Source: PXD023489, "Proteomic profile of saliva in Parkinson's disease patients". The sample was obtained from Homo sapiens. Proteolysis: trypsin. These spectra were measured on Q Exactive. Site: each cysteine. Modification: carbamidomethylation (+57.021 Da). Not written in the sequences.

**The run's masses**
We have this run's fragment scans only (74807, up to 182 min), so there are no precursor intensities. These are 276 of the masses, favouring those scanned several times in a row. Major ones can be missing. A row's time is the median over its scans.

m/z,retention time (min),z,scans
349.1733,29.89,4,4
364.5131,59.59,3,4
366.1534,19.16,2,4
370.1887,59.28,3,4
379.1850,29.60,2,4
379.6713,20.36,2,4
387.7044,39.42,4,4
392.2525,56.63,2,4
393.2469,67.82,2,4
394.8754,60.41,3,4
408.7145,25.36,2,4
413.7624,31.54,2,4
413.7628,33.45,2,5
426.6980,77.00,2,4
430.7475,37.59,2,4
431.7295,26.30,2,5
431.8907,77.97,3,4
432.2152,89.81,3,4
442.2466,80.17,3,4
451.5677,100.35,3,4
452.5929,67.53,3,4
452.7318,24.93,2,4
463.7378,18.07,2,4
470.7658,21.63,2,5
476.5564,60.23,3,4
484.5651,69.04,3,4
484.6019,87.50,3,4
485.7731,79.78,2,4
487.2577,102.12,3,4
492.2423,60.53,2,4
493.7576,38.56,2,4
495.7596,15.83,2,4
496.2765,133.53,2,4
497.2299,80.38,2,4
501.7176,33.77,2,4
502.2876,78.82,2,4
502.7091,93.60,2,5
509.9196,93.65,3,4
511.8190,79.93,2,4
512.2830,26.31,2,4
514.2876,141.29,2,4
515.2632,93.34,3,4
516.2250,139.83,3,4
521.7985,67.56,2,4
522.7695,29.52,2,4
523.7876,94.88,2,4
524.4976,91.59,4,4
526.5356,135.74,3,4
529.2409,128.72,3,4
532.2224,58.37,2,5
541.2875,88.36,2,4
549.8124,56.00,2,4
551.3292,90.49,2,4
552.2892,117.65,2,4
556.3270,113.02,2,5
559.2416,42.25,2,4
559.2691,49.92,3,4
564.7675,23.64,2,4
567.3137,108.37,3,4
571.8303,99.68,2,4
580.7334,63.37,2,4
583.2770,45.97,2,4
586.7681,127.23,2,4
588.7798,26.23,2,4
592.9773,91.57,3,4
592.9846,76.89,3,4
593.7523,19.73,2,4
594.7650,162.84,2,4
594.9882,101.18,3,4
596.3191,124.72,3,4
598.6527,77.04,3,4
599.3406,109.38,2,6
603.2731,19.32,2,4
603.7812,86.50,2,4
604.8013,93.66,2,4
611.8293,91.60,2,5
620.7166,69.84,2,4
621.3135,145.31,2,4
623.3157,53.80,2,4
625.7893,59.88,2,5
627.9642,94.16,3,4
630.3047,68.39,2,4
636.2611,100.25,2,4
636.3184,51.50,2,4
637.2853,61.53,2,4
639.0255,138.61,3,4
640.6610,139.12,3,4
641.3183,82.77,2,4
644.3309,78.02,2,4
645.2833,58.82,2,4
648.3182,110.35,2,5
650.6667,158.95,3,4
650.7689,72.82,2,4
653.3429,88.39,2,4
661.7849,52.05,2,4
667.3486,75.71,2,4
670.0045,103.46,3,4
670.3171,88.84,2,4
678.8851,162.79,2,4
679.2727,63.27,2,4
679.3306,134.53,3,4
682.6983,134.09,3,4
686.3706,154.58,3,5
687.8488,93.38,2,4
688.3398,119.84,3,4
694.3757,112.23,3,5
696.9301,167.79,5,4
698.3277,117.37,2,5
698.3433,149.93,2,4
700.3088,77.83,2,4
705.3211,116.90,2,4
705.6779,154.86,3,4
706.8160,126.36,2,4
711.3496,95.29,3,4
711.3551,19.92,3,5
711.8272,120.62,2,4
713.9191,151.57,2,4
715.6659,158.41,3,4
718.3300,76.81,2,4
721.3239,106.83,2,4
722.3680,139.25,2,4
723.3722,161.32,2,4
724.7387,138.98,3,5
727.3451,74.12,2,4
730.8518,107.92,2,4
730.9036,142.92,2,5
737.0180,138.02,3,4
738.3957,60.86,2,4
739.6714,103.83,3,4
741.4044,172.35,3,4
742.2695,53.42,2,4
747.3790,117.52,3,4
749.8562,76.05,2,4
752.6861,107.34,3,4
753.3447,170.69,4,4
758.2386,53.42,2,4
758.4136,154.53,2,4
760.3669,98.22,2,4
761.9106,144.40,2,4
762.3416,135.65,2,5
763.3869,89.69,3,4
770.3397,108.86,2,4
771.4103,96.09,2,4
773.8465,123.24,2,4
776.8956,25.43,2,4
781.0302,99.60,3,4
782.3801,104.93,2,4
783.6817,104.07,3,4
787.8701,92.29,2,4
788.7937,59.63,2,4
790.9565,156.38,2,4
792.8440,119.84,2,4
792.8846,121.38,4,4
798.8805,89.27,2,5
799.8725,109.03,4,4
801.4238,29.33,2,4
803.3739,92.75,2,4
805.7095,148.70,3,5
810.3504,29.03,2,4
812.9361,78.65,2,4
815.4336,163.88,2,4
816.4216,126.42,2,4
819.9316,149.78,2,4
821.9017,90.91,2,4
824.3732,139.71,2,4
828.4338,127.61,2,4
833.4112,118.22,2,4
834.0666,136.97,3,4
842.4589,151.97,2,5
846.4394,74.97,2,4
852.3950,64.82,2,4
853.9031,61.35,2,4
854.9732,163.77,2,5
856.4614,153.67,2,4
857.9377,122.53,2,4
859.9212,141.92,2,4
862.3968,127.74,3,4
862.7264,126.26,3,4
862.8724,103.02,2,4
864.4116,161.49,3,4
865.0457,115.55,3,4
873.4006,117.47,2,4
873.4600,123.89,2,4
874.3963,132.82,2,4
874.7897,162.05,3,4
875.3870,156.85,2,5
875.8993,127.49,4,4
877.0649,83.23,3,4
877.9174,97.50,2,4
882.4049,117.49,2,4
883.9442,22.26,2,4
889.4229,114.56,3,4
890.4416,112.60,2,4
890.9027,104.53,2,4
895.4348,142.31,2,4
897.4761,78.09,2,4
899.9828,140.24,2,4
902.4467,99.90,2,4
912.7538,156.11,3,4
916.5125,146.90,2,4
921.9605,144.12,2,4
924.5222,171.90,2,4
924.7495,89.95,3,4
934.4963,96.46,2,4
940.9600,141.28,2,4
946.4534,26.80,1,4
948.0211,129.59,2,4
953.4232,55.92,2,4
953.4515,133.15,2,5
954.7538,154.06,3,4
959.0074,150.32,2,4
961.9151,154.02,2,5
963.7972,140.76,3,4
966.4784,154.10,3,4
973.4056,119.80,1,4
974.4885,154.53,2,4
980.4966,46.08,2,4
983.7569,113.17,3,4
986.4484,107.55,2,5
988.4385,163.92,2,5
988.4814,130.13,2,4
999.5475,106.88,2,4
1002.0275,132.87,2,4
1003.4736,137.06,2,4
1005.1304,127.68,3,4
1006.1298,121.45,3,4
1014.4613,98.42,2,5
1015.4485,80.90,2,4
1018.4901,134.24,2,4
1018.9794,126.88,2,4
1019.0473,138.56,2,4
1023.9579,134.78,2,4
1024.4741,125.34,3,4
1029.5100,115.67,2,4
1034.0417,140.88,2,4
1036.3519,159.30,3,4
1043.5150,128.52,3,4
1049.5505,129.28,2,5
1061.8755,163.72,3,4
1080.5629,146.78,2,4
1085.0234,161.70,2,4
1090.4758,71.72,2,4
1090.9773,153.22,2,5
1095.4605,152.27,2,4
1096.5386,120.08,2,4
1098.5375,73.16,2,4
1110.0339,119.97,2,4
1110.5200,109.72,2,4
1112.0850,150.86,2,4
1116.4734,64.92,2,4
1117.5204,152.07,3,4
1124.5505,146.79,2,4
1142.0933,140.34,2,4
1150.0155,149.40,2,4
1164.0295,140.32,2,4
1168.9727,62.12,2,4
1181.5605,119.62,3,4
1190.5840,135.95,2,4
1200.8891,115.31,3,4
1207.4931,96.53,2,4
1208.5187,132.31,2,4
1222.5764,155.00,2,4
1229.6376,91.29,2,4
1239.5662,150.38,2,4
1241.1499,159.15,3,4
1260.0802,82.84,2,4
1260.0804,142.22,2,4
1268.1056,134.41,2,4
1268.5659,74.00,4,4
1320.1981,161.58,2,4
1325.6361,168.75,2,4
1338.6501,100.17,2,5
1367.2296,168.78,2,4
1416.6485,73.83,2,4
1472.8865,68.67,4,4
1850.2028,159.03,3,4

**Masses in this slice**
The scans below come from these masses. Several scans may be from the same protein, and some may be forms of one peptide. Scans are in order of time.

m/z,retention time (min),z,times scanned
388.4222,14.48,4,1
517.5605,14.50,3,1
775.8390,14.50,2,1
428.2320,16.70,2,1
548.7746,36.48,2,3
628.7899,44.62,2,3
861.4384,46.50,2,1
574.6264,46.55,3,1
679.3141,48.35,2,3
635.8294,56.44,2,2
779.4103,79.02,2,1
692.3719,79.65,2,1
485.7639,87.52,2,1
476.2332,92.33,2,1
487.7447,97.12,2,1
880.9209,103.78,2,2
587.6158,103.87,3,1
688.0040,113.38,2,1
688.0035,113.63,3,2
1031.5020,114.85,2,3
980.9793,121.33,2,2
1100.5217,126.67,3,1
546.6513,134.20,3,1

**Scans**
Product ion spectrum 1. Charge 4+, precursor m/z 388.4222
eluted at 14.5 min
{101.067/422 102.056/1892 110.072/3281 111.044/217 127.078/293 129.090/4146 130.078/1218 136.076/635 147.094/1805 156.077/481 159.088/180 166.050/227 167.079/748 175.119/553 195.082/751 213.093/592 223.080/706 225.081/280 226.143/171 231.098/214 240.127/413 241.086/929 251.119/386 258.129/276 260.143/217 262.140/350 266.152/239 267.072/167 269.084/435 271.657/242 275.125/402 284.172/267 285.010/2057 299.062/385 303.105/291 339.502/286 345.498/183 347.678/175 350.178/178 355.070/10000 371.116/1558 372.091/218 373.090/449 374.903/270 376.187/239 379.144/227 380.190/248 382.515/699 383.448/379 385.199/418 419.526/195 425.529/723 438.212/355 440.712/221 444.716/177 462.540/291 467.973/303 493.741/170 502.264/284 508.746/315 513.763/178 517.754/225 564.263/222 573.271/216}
Ion assignments:
262.140  y2
260.143  y4++
517.754  y8++
345.498  y8+++
444.716  y7-NH3++
508.746  y8-H2O++
573.271  y9-H2O++
241.086  b2-H2O
379.144  b6-NH3++
102.056  a1
231.098  a2
Likeliest peptide: EEEEEKEEEKDK 80% or something else 20%
Protein: Calnexin (CANX, P27824), if the peptide is right

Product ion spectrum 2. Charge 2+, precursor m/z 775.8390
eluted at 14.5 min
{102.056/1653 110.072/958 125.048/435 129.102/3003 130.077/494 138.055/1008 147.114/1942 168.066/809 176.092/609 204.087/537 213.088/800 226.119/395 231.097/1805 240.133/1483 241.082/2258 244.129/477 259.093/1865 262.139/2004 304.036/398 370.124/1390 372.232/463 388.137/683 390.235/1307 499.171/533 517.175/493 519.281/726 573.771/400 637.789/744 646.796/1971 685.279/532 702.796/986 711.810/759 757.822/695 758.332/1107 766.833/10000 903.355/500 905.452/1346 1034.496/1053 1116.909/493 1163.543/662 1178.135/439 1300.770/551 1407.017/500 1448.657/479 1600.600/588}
Ion assignments:
147.114  y1
262.139  y2
390.235  y3
519.281  y4
905.452  y7
1034.496  y8
1163.543  y9
646.796  y10++
259.093  b2
388.137  b3
517.175  b4
903.355  b7
702.796  b11++
129.102  y1-H2O
244.129  y2-H2O
573.771  y9-NH3++
637.789  y10-H2O++
241.082  b2-H2O
370.124  b3-H2O
499.171  b4-H2O
102.056  a1
231.097  a2
766.833  precursor-H2O++
Likeliest peptide: EEEEEKEEEKDK 99%
Protein: Calnexin (CANX, P27824)

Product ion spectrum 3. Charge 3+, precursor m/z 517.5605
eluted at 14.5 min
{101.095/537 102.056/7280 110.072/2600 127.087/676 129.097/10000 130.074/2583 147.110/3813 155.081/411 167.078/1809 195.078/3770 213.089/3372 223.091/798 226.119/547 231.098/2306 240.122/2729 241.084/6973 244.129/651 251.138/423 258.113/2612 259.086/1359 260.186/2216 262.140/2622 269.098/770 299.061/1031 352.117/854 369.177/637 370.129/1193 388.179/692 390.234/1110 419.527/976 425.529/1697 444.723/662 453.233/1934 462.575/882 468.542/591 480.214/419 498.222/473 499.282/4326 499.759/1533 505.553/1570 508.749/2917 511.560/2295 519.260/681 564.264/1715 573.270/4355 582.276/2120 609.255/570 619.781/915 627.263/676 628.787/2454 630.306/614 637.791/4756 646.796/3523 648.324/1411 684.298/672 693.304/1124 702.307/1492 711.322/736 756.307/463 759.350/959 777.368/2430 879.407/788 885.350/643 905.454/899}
Same neutral mass as scan 2, in a different charge state and at about the same time. Shared peaks include that scan's y1, y2, y3, y7 and y10++.
Ion assignments:
147.110  y1
262.140  y2
390.234  y3
648.324  y5
777.368  y6
905.454  y7
453.233  y7++
582.276  y9++
646.796  y10++
711.322  y11++
244.129  y2-H2O
251.138  y4-H2O++
630.306  y5-H2O
759.350  y6-H2O
444.723  y7-NH3++
508.749  y8-H2O++
573.270  y9-H2O++
637.791  y10-H2O++
702.307  y11-H2O++
241.084  b2-H2O
370.129  b3-H2O
756.307  b6-H2O
885.350  b7-H2O
102.056  a1
231.098  a2
511.560  precursor-H2O+++
Likeliest peptide: EEEEEKEEEKDK 99%
Protein: Calnexin (CANX, P27824)

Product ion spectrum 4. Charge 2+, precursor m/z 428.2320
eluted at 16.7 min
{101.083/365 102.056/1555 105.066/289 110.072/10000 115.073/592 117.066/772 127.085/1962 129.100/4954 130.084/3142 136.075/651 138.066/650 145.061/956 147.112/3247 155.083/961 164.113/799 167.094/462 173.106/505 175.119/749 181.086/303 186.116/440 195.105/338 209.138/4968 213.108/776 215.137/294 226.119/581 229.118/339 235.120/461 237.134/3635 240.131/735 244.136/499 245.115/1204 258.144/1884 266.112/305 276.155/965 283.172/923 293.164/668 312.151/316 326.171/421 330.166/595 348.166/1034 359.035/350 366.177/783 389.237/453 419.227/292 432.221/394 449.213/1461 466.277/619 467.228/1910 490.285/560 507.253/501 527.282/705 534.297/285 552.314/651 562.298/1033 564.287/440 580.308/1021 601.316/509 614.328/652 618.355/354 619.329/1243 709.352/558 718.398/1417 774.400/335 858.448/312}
Ion assignments:
147.112  y1
276.155  y2
389.237  y3
490.285  y4
619.329  y5
718.398  y6
237.134  b2
366.177  b3
467.228  b4
580.308  b5
709.352  b6
130.084  y1-NH3
258.144  y2-H2O
601.316  y5-H2O
348.166  b3-H2O
449.213  b4-H2O
562.298  b5-H2O
209.138  a2
552.314  a5
419.227  precursor-H2O++
215.137  int(TL)
229.118  int(VE)
330.166  int(VET)
102.056  immonium E
110.072  immonium H
Likeliest peptide: HVETLEK 99%
Protein: Interleukin-36 alpha (IL36A, Q9UHA7)

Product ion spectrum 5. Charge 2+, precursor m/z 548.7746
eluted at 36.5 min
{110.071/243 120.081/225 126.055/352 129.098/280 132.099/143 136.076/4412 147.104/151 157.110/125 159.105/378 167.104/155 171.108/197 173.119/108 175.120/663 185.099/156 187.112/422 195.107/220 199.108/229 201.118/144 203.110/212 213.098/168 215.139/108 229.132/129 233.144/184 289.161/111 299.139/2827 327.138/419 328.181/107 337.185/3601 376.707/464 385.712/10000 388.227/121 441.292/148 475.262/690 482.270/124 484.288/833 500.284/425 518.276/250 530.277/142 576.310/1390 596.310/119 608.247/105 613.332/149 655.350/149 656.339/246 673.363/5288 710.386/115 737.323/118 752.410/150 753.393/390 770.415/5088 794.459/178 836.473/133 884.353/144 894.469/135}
Ion assignments:
175.120  y1
289.161  y2
388.227  y3
475.262  y4
576.310  y5
673.363  y6
337.185  y6++
770.415  y7
385.712  y7++
157.110  y1-H2O
229.132  y4-H2O++
655.350  y6-H2O
656.339  y6-NH3
328.181  y6-H2O++
752.410  y7-H2O
753.393  y7-NH3
376.707  y7-H2O++
299.139  a2
199.108  int(PT)
136.076  immonium Y
Likeliest peptide: YYPPTSVNR 99%
Protein: Polymeric immunoglobulin receptor (PIGR, P01833)

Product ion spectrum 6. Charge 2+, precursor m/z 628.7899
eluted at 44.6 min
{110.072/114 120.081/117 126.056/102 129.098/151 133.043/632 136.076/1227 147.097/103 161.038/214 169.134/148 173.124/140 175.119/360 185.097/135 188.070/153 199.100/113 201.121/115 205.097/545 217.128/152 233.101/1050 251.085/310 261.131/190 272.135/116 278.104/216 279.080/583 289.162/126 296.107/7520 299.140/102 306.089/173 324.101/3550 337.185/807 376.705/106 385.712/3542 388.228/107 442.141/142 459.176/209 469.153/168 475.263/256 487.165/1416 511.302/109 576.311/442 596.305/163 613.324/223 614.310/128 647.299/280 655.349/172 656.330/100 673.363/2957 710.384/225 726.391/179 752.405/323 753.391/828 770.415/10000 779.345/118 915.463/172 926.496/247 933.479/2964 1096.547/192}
Relative to scan 5, the neutral mass is about 160.03 Da heavier. Shared peaks include scan 5's y2, y3, y4, y5, y6, y6++, y7 and y7++.
Ion assignments:
175.119  y1
289.162  y2
388.228  y3
475.263  y4
576.311  y5
673.363  y6
337.185  y6++
770.415  y7
385.712  y7++
933.479  y8
1096.547  y9
324.101  b2
487.165  b3
272.135  y2-NH3
655.349  y6-H2O
656.330  y6-NH3
752.405  y7-H2O
753.391  y7-NH3
376.705  y7-H2O++
915.463  y8-H2O
306.089  b2-H2O
469.153  b3-H2O
133.043  a1
296.107  a2
596.305  int(PPTSVN)
136.076  immonium Y
Likeliest peptide: CYYPPTSVNR 99%
Protein: Polymeric immunoglobulin receptor (PIGR, P01833)

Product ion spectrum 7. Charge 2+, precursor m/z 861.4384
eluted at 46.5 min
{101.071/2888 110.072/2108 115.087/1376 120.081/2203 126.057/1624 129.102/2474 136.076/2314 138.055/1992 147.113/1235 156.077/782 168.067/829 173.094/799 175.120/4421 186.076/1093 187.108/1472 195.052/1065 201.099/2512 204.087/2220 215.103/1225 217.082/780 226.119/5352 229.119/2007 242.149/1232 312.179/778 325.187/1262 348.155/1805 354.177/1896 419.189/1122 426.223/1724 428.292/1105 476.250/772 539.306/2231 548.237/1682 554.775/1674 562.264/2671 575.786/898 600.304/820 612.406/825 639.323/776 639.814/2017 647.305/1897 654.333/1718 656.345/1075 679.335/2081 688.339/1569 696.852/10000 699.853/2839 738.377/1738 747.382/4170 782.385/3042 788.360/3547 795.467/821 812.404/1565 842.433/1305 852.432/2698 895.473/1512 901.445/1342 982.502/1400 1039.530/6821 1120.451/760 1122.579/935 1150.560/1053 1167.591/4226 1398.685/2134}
Ion assignments:
175.120  y1
312.179  y2
426.223  y3
539.306  y4
654.333  y5
782.385  y6
895.473  y7
982.502  y8
1039.530  y9
1167.591  y10
696.852  y12++
747.382  y13++
229.119  b2
1150.560  y10-NH3
575.786  y10-NH3++
639.323  y11-H2O++
639.814  y11-NH3++
688.339  y12-NH3++
738.377  y13-H2O++
852.432  precursor-H2O++
217.082  int(DT)
226.119  int(PQ)
242.149  int(IQ)
354.177  int(PQQ)
101.071  immonium Q
110.072  immonium H
Likeliest peptide: IDTPQQGSIQDINHR 90%
Protein: Interleukin-36 alpha (IL36A, Q9UHA7)

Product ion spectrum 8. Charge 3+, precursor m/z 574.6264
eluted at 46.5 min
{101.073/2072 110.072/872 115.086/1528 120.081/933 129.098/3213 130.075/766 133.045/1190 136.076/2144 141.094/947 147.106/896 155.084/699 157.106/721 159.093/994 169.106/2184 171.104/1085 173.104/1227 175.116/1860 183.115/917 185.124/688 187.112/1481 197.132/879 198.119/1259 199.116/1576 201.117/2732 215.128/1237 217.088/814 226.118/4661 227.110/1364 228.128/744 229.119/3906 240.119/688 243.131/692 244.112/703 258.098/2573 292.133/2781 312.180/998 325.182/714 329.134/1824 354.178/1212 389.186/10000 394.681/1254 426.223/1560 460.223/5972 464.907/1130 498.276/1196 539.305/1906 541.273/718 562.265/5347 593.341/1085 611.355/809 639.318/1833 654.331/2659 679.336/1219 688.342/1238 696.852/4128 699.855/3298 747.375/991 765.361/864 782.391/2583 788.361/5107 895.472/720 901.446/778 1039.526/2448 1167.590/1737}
Same neutral mass as scan 7, in a different charge state and at about the same time. Recurring here: that scan's y4, y5, y6, y7, y9, y10, y12++ and y13++.
Ion assignments:
175.116  y1
312.180  y2
426.223  y3
539.305  y4
654.331  y5
782.391  y6
895.472  y7
1039.526  y9
1167.590  y10
696.852  y12++
464.907  y12+++
747.375  y13++
229.119  b2
765.361  y6-NH3
639.318  y11-H2O++
688.342  y12-NH3++
354.178  int(PQQ)
110.072  immonium H
Likeliest peptide: IDTPQQGSIQDINHR 99%
Protein: Interleukin-36 alpha (IL36A, Q9UHA7)

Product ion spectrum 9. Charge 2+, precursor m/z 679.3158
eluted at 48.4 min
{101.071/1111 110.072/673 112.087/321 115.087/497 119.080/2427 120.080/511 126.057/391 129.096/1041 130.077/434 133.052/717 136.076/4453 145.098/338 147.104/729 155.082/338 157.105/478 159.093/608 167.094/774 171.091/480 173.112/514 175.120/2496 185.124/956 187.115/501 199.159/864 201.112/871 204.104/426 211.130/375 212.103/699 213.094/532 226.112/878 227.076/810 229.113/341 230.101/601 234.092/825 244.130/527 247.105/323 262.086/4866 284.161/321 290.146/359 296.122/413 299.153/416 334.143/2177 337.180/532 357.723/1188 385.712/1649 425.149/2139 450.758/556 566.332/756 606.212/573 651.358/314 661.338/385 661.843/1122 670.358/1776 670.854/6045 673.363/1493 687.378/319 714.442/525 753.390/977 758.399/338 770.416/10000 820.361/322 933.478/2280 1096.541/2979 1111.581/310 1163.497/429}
Relative to scan 6, the neutral mass is about 101.05 Da heavier. Recurring here: scan 6's y1, y6, y7, y7++, y8 and y9. Moved by the same mass: scan 6's b2 to 425.149 (b3 here).
Ion assignments:
175.120  y1
673.363  y6
770.416  y7
385.712  y7++
933.478  y8
1096.541  y9
262.086  b2
425.149  b3
753.390  y7-NH3
234.092  a2
112.087  immonium R-NH3
136.076  immonium Y
Likeliest peptide: TCYYPPTSVNR 99%
Protein: Polymeric immunoglobulin receptor (PIGR, P01833)

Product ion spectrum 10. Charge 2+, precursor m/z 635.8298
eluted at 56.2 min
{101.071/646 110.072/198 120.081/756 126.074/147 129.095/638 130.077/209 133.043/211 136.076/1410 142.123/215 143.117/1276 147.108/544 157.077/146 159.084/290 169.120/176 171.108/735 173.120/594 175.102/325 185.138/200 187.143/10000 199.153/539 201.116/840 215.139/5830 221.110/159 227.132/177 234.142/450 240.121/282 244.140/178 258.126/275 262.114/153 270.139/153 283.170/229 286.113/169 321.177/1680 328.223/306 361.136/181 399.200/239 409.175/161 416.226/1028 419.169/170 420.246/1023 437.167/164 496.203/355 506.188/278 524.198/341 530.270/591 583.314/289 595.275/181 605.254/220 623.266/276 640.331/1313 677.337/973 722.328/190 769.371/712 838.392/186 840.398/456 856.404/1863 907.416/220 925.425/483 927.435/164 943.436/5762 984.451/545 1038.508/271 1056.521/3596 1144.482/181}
Ion assignments:
234.142  y2
321.177  y3
420.246  y4
583.314  y5
640.331  y6
769.371  y7
856.404  y8
943.436  y9
1056.521  y10
215.139  b2
328.223  b3
838.392  y8-H2O
925.425  y9-H2O
1038.508  y10-H2O
187.143  a2
361.136  int(SSEG)
437.167  int(SEGY)
136.076  immonium Y
Likeliest peptide: TLISSEGYVSSK 99%
Protein: Polymeric immunoglobulin receptor (PIGR, P01833)

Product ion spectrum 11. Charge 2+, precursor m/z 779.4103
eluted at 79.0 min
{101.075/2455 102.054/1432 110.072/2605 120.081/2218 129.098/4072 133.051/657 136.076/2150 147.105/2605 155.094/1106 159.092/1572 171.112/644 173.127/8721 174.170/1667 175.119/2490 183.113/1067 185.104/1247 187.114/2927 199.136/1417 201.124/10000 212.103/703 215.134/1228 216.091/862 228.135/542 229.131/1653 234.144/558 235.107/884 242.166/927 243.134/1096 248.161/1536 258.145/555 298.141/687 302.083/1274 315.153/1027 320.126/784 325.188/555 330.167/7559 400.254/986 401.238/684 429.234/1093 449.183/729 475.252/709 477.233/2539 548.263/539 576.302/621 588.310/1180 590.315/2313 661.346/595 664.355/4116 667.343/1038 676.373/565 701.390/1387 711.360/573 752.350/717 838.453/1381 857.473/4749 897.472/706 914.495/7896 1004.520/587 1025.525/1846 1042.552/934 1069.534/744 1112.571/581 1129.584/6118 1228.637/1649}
Ion assignments:
248.161  y2
477.233  y4
590.315  y5
857.473  y8
914.495  y9
1042.552  y10
1129.584  y11
201.124  b2
330.167  b3
429.234  b4
897.472  y9-NH3
1025.525  y10-NH3
183.113  b2-H2O
173.127  a2
401.238  a4
171.112  int(GL)
212.103  int(GPG)
228.135  int(LN)
243.134  int(LE)
325.188  int(GPGL)
102.054  immonium E
Likeliest peptide: SLEVSQGPGLLNDTK 99%
Protein: Polymeric immunoglobulin receptor (PIGR, P01833)

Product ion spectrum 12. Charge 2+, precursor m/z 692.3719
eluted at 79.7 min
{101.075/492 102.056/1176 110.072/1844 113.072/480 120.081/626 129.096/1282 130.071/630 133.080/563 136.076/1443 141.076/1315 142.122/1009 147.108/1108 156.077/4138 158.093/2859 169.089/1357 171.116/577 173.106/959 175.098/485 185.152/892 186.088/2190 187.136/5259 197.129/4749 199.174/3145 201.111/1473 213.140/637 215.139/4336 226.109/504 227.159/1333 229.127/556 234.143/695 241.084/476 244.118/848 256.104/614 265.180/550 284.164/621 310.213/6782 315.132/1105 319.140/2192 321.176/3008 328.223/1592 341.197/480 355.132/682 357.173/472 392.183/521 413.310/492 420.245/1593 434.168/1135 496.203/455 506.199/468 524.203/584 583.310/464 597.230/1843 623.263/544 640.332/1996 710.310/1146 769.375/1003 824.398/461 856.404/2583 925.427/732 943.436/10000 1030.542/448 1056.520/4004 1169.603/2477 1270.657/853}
Relative to scan 10, this peptide measures about 113.08 Da heavier. The peaks in common include scan 10's y3, y4, y5, y6, y7, y8, y9 and y10. Shifted by that mass: that scan's b2 to 328.223 (b3 here).
Ion assignments:
234.143  y2
321.176  y3
420.245  y4
583.310  y5
640.332  y6
769.375  y7
856.404  y8
943.436  y9
1056.520  y10
1169.603  y11
1270.657  y12
215.139  b2
328.223  b3
925.427  y9-H2O
197.129  b2-H2O
310.213  b3-H2O
102.056  immonium E
136.076  immonium Y
Likeliest peptide: ITLISSEGYVSSK 99%
Protein: Polymeric immunoglobulin receptor (PIGR, P01833)

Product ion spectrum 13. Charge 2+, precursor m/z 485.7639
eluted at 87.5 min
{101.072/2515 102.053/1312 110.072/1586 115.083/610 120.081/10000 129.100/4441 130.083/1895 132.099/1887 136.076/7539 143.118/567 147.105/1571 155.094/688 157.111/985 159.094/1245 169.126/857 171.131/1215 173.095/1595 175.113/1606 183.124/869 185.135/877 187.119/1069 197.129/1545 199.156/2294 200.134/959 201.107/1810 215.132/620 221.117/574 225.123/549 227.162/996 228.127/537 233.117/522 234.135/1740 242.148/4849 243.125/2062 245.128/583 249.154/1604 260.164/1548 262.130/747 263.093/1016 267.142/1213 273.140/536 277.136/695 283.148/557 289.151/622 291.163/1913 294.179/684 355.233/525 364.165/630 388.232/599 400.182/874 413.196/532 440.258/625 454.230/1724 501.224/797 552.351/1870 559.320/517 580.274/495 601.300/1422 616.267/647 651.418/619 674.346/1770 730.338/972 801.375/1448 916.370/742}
Ion assignments:
132.099  y1
260.164  y2
400.182  b4
242.148  y2-H2O
355.233  y3-H2O
580.274  b6-H2O
101.072  immonium Q
Likeliest peptide: VGDQPTLQL 65% or something else 35%
Protein: Interleukin-36 alpha (IL36A, Q9UHA7), if the peptide is right

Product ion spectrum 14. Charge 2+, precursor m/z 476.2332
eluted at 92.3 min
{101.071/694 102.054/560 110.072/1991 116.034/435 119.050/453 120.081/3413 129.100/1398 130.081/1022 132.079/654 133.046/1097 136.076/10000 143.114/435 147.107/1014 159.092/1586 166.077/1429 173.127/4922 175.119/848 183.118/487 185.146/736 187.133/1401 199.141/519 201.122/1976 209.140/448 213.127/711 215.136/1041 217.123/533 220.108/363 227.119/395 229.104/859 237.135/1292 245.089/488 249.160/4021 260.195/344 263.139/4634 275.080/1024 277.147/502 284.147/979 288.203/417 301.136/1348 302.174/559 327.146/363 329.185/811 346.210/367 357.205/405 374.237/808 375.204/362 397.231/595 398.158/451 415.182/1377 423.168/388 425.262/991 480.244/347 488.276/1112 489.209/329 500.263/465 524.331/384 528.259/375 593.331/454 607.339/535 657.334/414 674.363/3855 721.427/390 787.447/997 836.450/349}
Ion assignments:
263.139  y2
423.168  y3
201.122  b2
302.174  b3
173.127  a2
329.185  int(TIN)
489.209  int(TINC)
120.081  immonium F
Likeliest peptide: TVTINCPF 30% or something else 70%
Protein: Polymeric immunoglobulin receptor (PIGR, P01833), if the peptide is right

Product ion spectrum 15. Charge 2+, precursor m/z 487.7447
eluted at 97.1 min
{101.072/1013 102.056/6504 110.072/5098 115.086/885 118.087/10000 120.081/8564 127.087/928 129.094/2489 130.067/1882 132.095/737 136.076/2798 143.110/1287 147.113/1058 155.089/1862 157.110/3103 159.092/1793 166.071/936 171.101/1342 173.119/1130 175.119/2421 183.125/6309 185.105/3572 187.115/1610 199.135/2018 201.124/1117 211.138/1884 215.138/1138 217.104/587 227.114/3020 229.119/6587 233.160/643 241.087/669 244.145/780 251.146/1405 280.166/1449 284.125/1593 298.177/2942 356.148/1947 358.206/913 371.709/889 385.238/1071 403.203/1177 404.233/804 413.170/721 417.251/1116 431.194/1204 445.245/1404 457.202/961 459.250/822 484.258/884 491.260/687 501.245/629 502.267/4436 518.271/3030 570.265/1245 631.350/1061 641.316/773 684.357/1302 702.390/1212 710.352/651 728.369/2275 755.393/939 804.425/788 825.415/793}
Ion assignments:
118.087  y1
298.177  b3
445.245  b4
502.267  b5
728.369  b7
229.119  y2-H2O
280.166  b3-H2O
484.258  b5-H2O
710.352  b7-H2O
417.251  a4
284.125  int(GPE)
356.148  int(PEE)
413.170  int(GPEE)
431.194  int(FGPE)
102.056  immonium E
120.081  immonium F
Likeliest peptide: SPIFGPEEV 98%
Protein: Polymeric immunoglobulin receptor (PIGR, P01833)

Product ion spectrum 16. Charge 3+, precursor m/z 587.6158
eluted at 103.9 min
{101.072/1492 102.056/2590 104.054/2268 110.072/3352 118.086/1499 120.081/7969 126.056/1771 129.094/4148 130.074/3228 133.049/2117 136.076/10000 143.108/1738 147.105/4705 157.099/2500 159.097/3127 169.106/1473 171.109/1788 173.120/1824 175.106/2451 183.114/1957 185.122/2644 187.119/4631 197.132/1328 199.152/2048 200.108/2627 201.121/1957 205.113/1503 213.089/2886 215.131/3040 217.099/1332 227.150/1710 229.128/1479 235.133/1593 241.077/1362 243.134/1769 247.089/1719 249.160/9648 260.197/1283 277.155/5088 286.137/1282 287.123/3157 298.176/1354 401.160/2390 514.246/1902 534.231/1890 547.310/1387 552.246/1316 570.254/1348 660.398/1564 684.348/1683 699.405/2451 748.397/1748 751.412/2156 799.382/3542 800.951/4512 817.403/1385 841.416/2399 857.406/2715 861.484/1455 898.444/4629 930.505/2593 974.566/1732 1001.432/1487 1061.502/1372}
Ion assignments:
118.086  y1
298.176  b3
857.406  b8
157.099  a2
102.056  immonium E
120.081  immonium F
Likeliest peptide: SPIFGPEEVNSVEGNSV 50% or something else 50%
Protein: Polymeric immunoglobulin receptor (PIGR, P01833), if the peptide is right

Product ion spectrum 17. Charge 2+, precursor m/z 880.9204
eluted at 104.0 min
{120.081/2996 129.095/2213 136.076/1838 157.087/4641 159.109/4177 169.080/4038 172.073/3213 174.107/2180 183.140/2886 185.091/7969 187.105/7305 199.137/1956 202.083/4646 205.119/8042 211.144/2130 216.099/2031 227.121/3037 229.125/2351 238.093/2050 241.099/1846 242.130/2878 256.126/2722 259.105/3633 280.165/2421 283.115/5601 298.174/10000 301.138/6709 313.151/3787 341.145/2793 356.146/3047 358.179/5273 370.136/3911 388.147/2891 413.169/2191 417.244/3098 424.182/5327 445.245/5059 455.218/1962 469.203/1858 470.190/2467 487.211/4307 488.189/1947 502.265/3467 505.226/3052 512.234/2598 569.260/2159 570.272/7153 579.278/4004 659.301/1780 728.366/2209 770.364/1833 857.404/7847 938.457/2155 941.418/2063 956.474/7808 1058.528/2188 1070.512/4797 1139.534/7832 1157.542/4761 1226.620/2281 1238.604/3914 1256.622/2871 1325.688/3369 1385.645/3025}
Relative to scan 15, this peptide measures about 786.35 Da heavier. Recurring here: that scan's b3, b4, b5 and b7.
Ion assignments:
205.119  y2
505.226  y5
185.091  b2
298.174  b3
445.245  b4
502.265  b5
728.366  b7
857.404  b8
956.474  b9
1070.512  b10
1157.542  b11
1256.622  b12
1385.645  b13
187.105  y2-H2O
358.179  y4-H2O
487.211  y5-H2O
488.189  y5-NH3
280.165  b3-H2O
938.457  b9-H2O
1139.534  b11-H2O
1238.604  b12-H2O
172.073  int(GN)
202.083  int(NS)
211.144  int(PI)
259.105  int(GNS)
356.146  int(PEE)
388.147  int(EGNS)
413.169  int(GPEE)
569.260  int(PEEVN)
120.081  immonium F
Likeliest peptide: SPIFGPEEVNSVEGNSV 98%
Protein: Polymeric immunoglobulin receptor (PIGR, P01833)

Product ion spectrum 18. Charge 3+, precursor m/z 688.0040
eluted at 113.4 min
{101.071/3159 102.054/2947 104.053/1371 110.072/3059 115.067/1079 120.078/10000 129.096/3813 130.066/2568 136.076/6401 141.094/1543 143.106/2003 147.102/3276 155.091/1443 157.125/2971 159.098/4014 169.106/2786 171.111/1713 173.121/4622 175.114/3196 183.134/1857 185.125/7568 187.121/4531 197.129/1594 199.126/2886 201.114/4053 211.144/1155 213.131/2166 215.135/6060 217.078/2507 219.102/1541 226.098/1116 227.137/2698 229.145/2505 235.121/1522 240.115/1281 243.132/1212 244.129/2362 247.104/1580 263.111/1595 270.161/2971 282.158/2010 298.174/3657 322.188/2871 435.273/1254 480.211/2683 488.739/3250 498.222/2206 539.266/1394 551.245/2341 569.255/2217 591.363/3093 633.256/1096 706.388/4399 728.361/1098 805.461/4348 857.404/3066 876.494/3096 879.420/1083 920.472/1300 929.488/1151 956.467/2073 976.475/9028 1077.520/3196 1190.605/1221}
Compared with scan 17, this peptide measures about 301.16 Da heavier. The peaks in common include that scan's b3, b7, b8 and b9.
Ion assignments:
298.174  b3
728.361  b7
857.404  b8
956.467  b9
102.054  y1-H2O
215.135  y2-H2O
120.078  immonium F
Likeliest peptide: SPIFGPEEVNSVEGNSVSIT 60% or something else 40%
Protein: Polymeric immunoglobulin receptor (PIGR, P01833), if the peptide is right

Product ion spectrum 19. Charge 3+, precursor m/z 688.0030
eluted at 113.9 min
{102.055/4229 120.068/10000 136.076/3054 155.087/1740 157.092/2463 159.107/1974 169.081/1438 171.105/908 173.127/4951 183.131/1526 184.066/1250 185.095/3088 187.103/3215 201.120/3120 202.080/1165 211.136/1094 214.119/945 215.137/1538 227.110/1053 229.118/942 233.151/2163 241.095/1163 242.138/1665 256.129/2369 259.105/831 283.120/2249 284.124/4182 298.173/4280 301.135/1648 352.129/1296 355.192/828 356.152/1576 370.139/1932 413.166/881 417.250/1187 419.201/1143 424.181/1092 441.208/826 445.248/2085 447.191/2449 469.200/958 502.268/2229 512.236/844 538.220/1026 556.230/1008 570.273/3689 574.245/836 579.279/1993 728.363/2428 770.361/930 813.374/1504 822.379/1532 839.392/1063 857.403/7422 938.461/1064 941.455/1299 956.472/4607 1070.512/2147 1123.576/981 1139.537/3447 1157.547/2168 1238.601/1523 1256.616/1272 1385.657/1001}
Against scan 17, this peptide measures about 301.16 Da heavier. The peaks in common include scan 17's b5, b7, b8, b9, b10, b11, b12 and b13.
Ion assignments:
233.151  y2
185.095  b2
298.173  b3
445.248  b4
502.268  b5
728.363  b7
857.403  b8
956.472  b9
1070.512  b10
1157.547  b11
1256.616  b12
1385.657  b13
102.055  y1-H2O
215.137  y2-H2O
839.392  b8-H2O
938.461  b9-H2O
1139.537  b11-H2O
1238.601  b12-H2O
417.250  a4
241.095  int(GNS-H2O)
259.105  int(GNS)
284.124  int(GPE)
413.166  int(GPEE)
Likeliest peptide: SPIFGPEEVNSVEGNSVSIT 99%
Protein: Polymeric immunoglobulin receptor (PIGR, P01833)

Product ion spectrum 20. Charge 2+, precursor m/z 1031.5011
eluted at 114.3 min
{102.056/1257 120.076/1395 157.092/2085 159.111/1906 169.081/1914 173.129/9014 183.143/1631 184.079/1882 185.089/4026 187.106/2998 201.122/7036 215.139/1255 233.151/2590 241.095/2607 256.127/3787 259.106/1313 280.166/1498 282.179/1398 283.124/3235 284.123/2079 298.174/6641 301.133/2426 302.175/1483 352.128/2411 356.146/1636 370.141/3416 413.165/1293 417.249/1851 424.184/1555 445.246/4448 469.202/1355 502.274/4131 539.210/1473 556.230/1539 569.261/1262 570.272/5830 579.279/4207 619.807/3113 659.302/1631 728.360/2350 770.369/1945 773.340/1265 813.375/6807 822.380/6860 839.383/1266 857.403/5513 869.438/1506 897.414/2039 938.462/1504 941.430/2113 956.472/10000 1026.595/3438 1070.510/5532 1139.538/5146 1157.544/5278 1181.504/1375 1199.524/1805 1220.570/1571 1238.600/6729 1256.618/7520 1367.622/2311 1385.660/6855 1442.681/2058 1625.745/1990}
Same neutral mass as scan 19, in a different charge state and at about the same time. Recurring here: scan 19's b7, b8, b9, b10, b11, b12, b13 and y2.
Ion assignments:
233.151  y2
185.089  b2
298.174  b3
445.246  b4
502.274  b5
728.360  b7
857.403  b8
956.472  b9
1070.510  b10
1157.544  b11
1256.618  b12
1385.660  b13
1442.681  b14
102.056  y1-H2O
215.139  y2-H2O
302.175  y3-H2O
280.166  b3-H2O
839.383  b8-H2O
938.462  b9-H2O
1139.538  b11-H2O
1238.600  b12-H2O
1625.745  b16-H2O
417.249  a4
173.129  int(SI-CO)
187.106  int(SV)
201.122  int(SI)
241.095  int(GNS-H2O)
259.106  int(GNS)
284.123  int(GPE)
356.146  int(PEE)
413.165  int(GPEE)
Likeliest peptide: SPIFGPEEVNSVEGNSVSIT 99%
Protein: Polymeric immunoglobulin receptor (PIGR, P01833)

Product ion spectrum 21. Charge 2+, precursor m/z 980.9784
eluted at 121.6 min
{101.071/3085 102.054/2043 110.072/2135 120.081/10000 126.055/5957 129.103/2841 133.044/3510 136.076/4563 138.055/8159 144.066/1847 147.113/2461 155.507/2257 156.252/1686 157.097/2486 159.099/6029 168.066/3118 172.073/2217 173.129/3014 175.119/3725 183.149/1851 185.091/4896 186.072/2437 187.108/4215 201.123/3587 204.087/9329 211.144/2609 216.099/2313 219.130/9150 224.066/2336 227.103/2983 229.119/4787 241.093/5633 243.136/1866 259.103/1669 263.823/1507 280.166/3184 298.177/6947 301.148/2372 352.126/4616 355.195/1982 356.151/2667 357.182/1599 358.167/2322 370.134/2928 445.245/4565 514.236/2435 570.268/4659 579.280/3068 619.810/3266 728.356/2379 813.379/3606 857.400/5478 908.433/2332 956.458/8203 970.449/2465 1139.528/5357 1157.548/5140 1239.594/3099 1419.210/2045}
Relative to scan 19, the neutral mass is about 101.04 Da lighter. The peaks in common include scan 19's b2, b3, b4, b7, b8, b9 and b11.
Ion assignments:
219.130  y2
185.091  b2
298.177  b3
445.245  b4
728.356  b7
857.400  b8
956.458  b9
1157.548  b11
201.123  y2-H2O
280.166  b3-H2O
1139.528  b11-H2O
1239.594  b12-NH3
157.097  a2
241.093  int(GNS-H2O)
259.103  int(GNS)
301.148  int(VNS)
358.167  int(GNSV)
102.054  immonium E
120.081  immonium F
Likeliest peptide: SPIFGPEEVNSVEGNSVSI 90%
Protein: Polymeric immunoglobulin receptor (PIGR, P01833)

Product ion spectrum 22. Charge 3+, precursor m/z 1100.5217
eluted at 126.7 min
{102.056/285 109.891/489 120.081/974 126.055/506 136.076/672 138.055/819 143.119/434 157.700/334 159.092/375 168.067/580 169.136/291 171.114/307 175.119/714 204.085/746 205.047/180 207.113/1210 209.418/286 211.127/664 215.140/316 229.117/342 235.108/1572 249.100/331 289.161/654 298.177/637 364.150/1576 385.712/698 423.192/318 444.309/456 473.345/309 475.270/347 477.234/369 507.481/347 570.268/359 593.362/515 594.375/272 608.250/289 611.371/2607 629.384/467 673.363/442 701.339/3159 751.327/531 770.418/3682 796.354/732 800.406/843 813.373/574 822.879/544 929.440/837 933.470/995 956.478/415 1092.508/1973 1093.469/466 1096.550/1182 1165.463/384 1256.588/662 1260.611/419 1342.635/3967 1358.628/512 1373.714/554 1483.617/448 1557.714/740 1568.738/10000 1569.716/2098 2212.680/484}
Relative to scan 21, the neutral mass is about 1338.60 Da heavier. Recurring here: scan 21's b3 and b9. Shifted by that mass: that scan's y2 to 1557.714 (y13 here).
Ion assignments:
175.119  y1
289.161  y2
475.270  y4
673.363  y6
770.418  y7
385.712  y7++
933.470  y8
1096.550  y9
1256.588  y10
1557.714  y13
929.440  y16++
298.177  b3
956.478  b9
1342.635  y24-NH3++
102.056  immonium E
120.081  immonium F
136.076  immonium Y
Likeliest peptide: SPIFGPEEVNSVEGNSVSITCYYPPTSVNR 90%
Protein: Polymeric immunoglobulin receptor (PIGR, P01833)

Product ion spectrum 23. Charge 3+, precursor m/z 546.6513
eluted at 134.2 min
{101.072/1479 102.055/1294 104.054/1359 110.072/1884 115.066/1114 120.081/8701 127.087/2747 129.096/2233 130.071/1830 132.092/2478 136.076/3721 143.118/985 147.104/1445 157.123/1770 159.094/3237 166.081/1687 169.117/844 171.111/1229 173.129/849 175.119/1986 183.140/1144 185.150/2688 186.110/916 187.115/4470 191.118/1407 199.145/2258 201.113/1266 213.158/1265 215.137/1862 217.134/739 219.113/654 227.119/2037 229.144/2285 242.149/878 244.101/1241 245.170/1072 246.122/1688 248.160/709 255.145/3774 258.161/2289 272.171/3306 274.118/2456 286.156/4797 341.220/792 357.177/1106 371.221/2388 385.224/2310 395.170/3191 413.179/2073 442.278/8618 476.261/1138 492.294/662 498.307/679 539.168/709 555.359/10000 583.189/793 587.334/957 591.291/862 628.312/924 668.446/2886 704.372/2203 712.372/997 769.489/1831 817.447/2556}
Ion assignments:
175.119  y1
272.171  y2
442.278  y4
555.359  y5
668.446  y6
769.489  y7
286.156  b2
385.224  b3
498.307  b4
255.145  y2-NH3
258.161  a2
341.220  int(VLQ)
357.177  int(LQD)
101.072  immonium Q
159.094  immonium W
Likeliest peptide: VWVLQDQTLIAVPR 99%
Protein: Interleukin-36 alpha (IL36A, Q9UHA7)

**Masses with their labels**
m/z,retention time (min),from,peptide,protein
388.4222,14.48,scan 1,EEEEEKEEEKDK (uncertain),"CANX, if the peptide is right"
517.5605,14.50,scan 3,EEEEEKEEEKDK,CANX
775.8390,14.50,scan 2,EEEEEKEEEKDK,CANX
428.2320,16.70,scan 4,HVETLEK,IL36A
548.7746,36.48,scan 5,YYPPTSVNR,PIGR
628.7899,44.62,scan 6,CYYPPTSVNR,PIGR
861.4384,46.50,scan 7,IDTPQQGSIQDINHR,IL36A
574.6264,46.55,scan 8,IDTPQQGSIQDINHR,IL36A
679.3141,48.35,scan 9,TCYYPPTSVNR,PIGR
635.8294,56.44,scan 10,TLISSEGYVSSK,PIGR
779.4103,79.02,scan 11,SLEVSQGPGLLNDTK,PIGR
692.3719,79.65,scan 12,ITLISSEGYVSSK,PIGR
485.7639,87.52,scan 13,VGDQPTLQL (uncertain),"IL36A, if the peptide is right"
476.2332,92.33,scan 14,TVTINCPF (only a guess),"PIGR, if the peptide is right"
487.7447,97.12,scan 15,SPIFGPEEV,PIGR
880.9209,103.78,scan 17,SPIFGPEEVNSVEGNSV,PIGR
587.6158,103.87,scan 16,SPIFGPEEVNSVEGNSV (uncertain),"PIGR, if the peptide is right"
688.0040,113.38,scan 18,SPIFGPEEVNSVEGNSVSIT (uncertain),"PIGR, if the peptide is right"
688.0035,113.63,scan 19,SPIFGPEEVNSVEGNSVSIT,PIGR
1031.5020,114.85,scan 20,SPIFGPEEVNSVEGNSVSIT,PIGR
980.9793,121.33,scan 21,SPIFGPEEVNSVEGNSVSI,PIGR
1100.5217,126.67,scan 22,SPIFGPEEVNSVEGNSVSITCYYPPTSVNR,PIGR
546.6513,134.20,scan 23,VWVLQDQTLIAVPR,IL36A

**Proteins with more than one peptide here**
- Scans 4, 7, 8 and 23: 3 peptides of Interleukin-36 alpha (IL36A, Q9UHA7). These scans cover residues 7-35 and 51-57 of its 158 residues. Scan 13 may belong here too.
- Scans 5, 6, 9, 10, 11, 12, 15, 17, 19, 20, 21 and 22: 11 peptides of Polymeric immunoglobulin receptor (PIGR, P01833). These scans cover residues 20-49, 65-77 and 124-138 of its 764 residues. Scans 14, 16 and 18 may belong here too.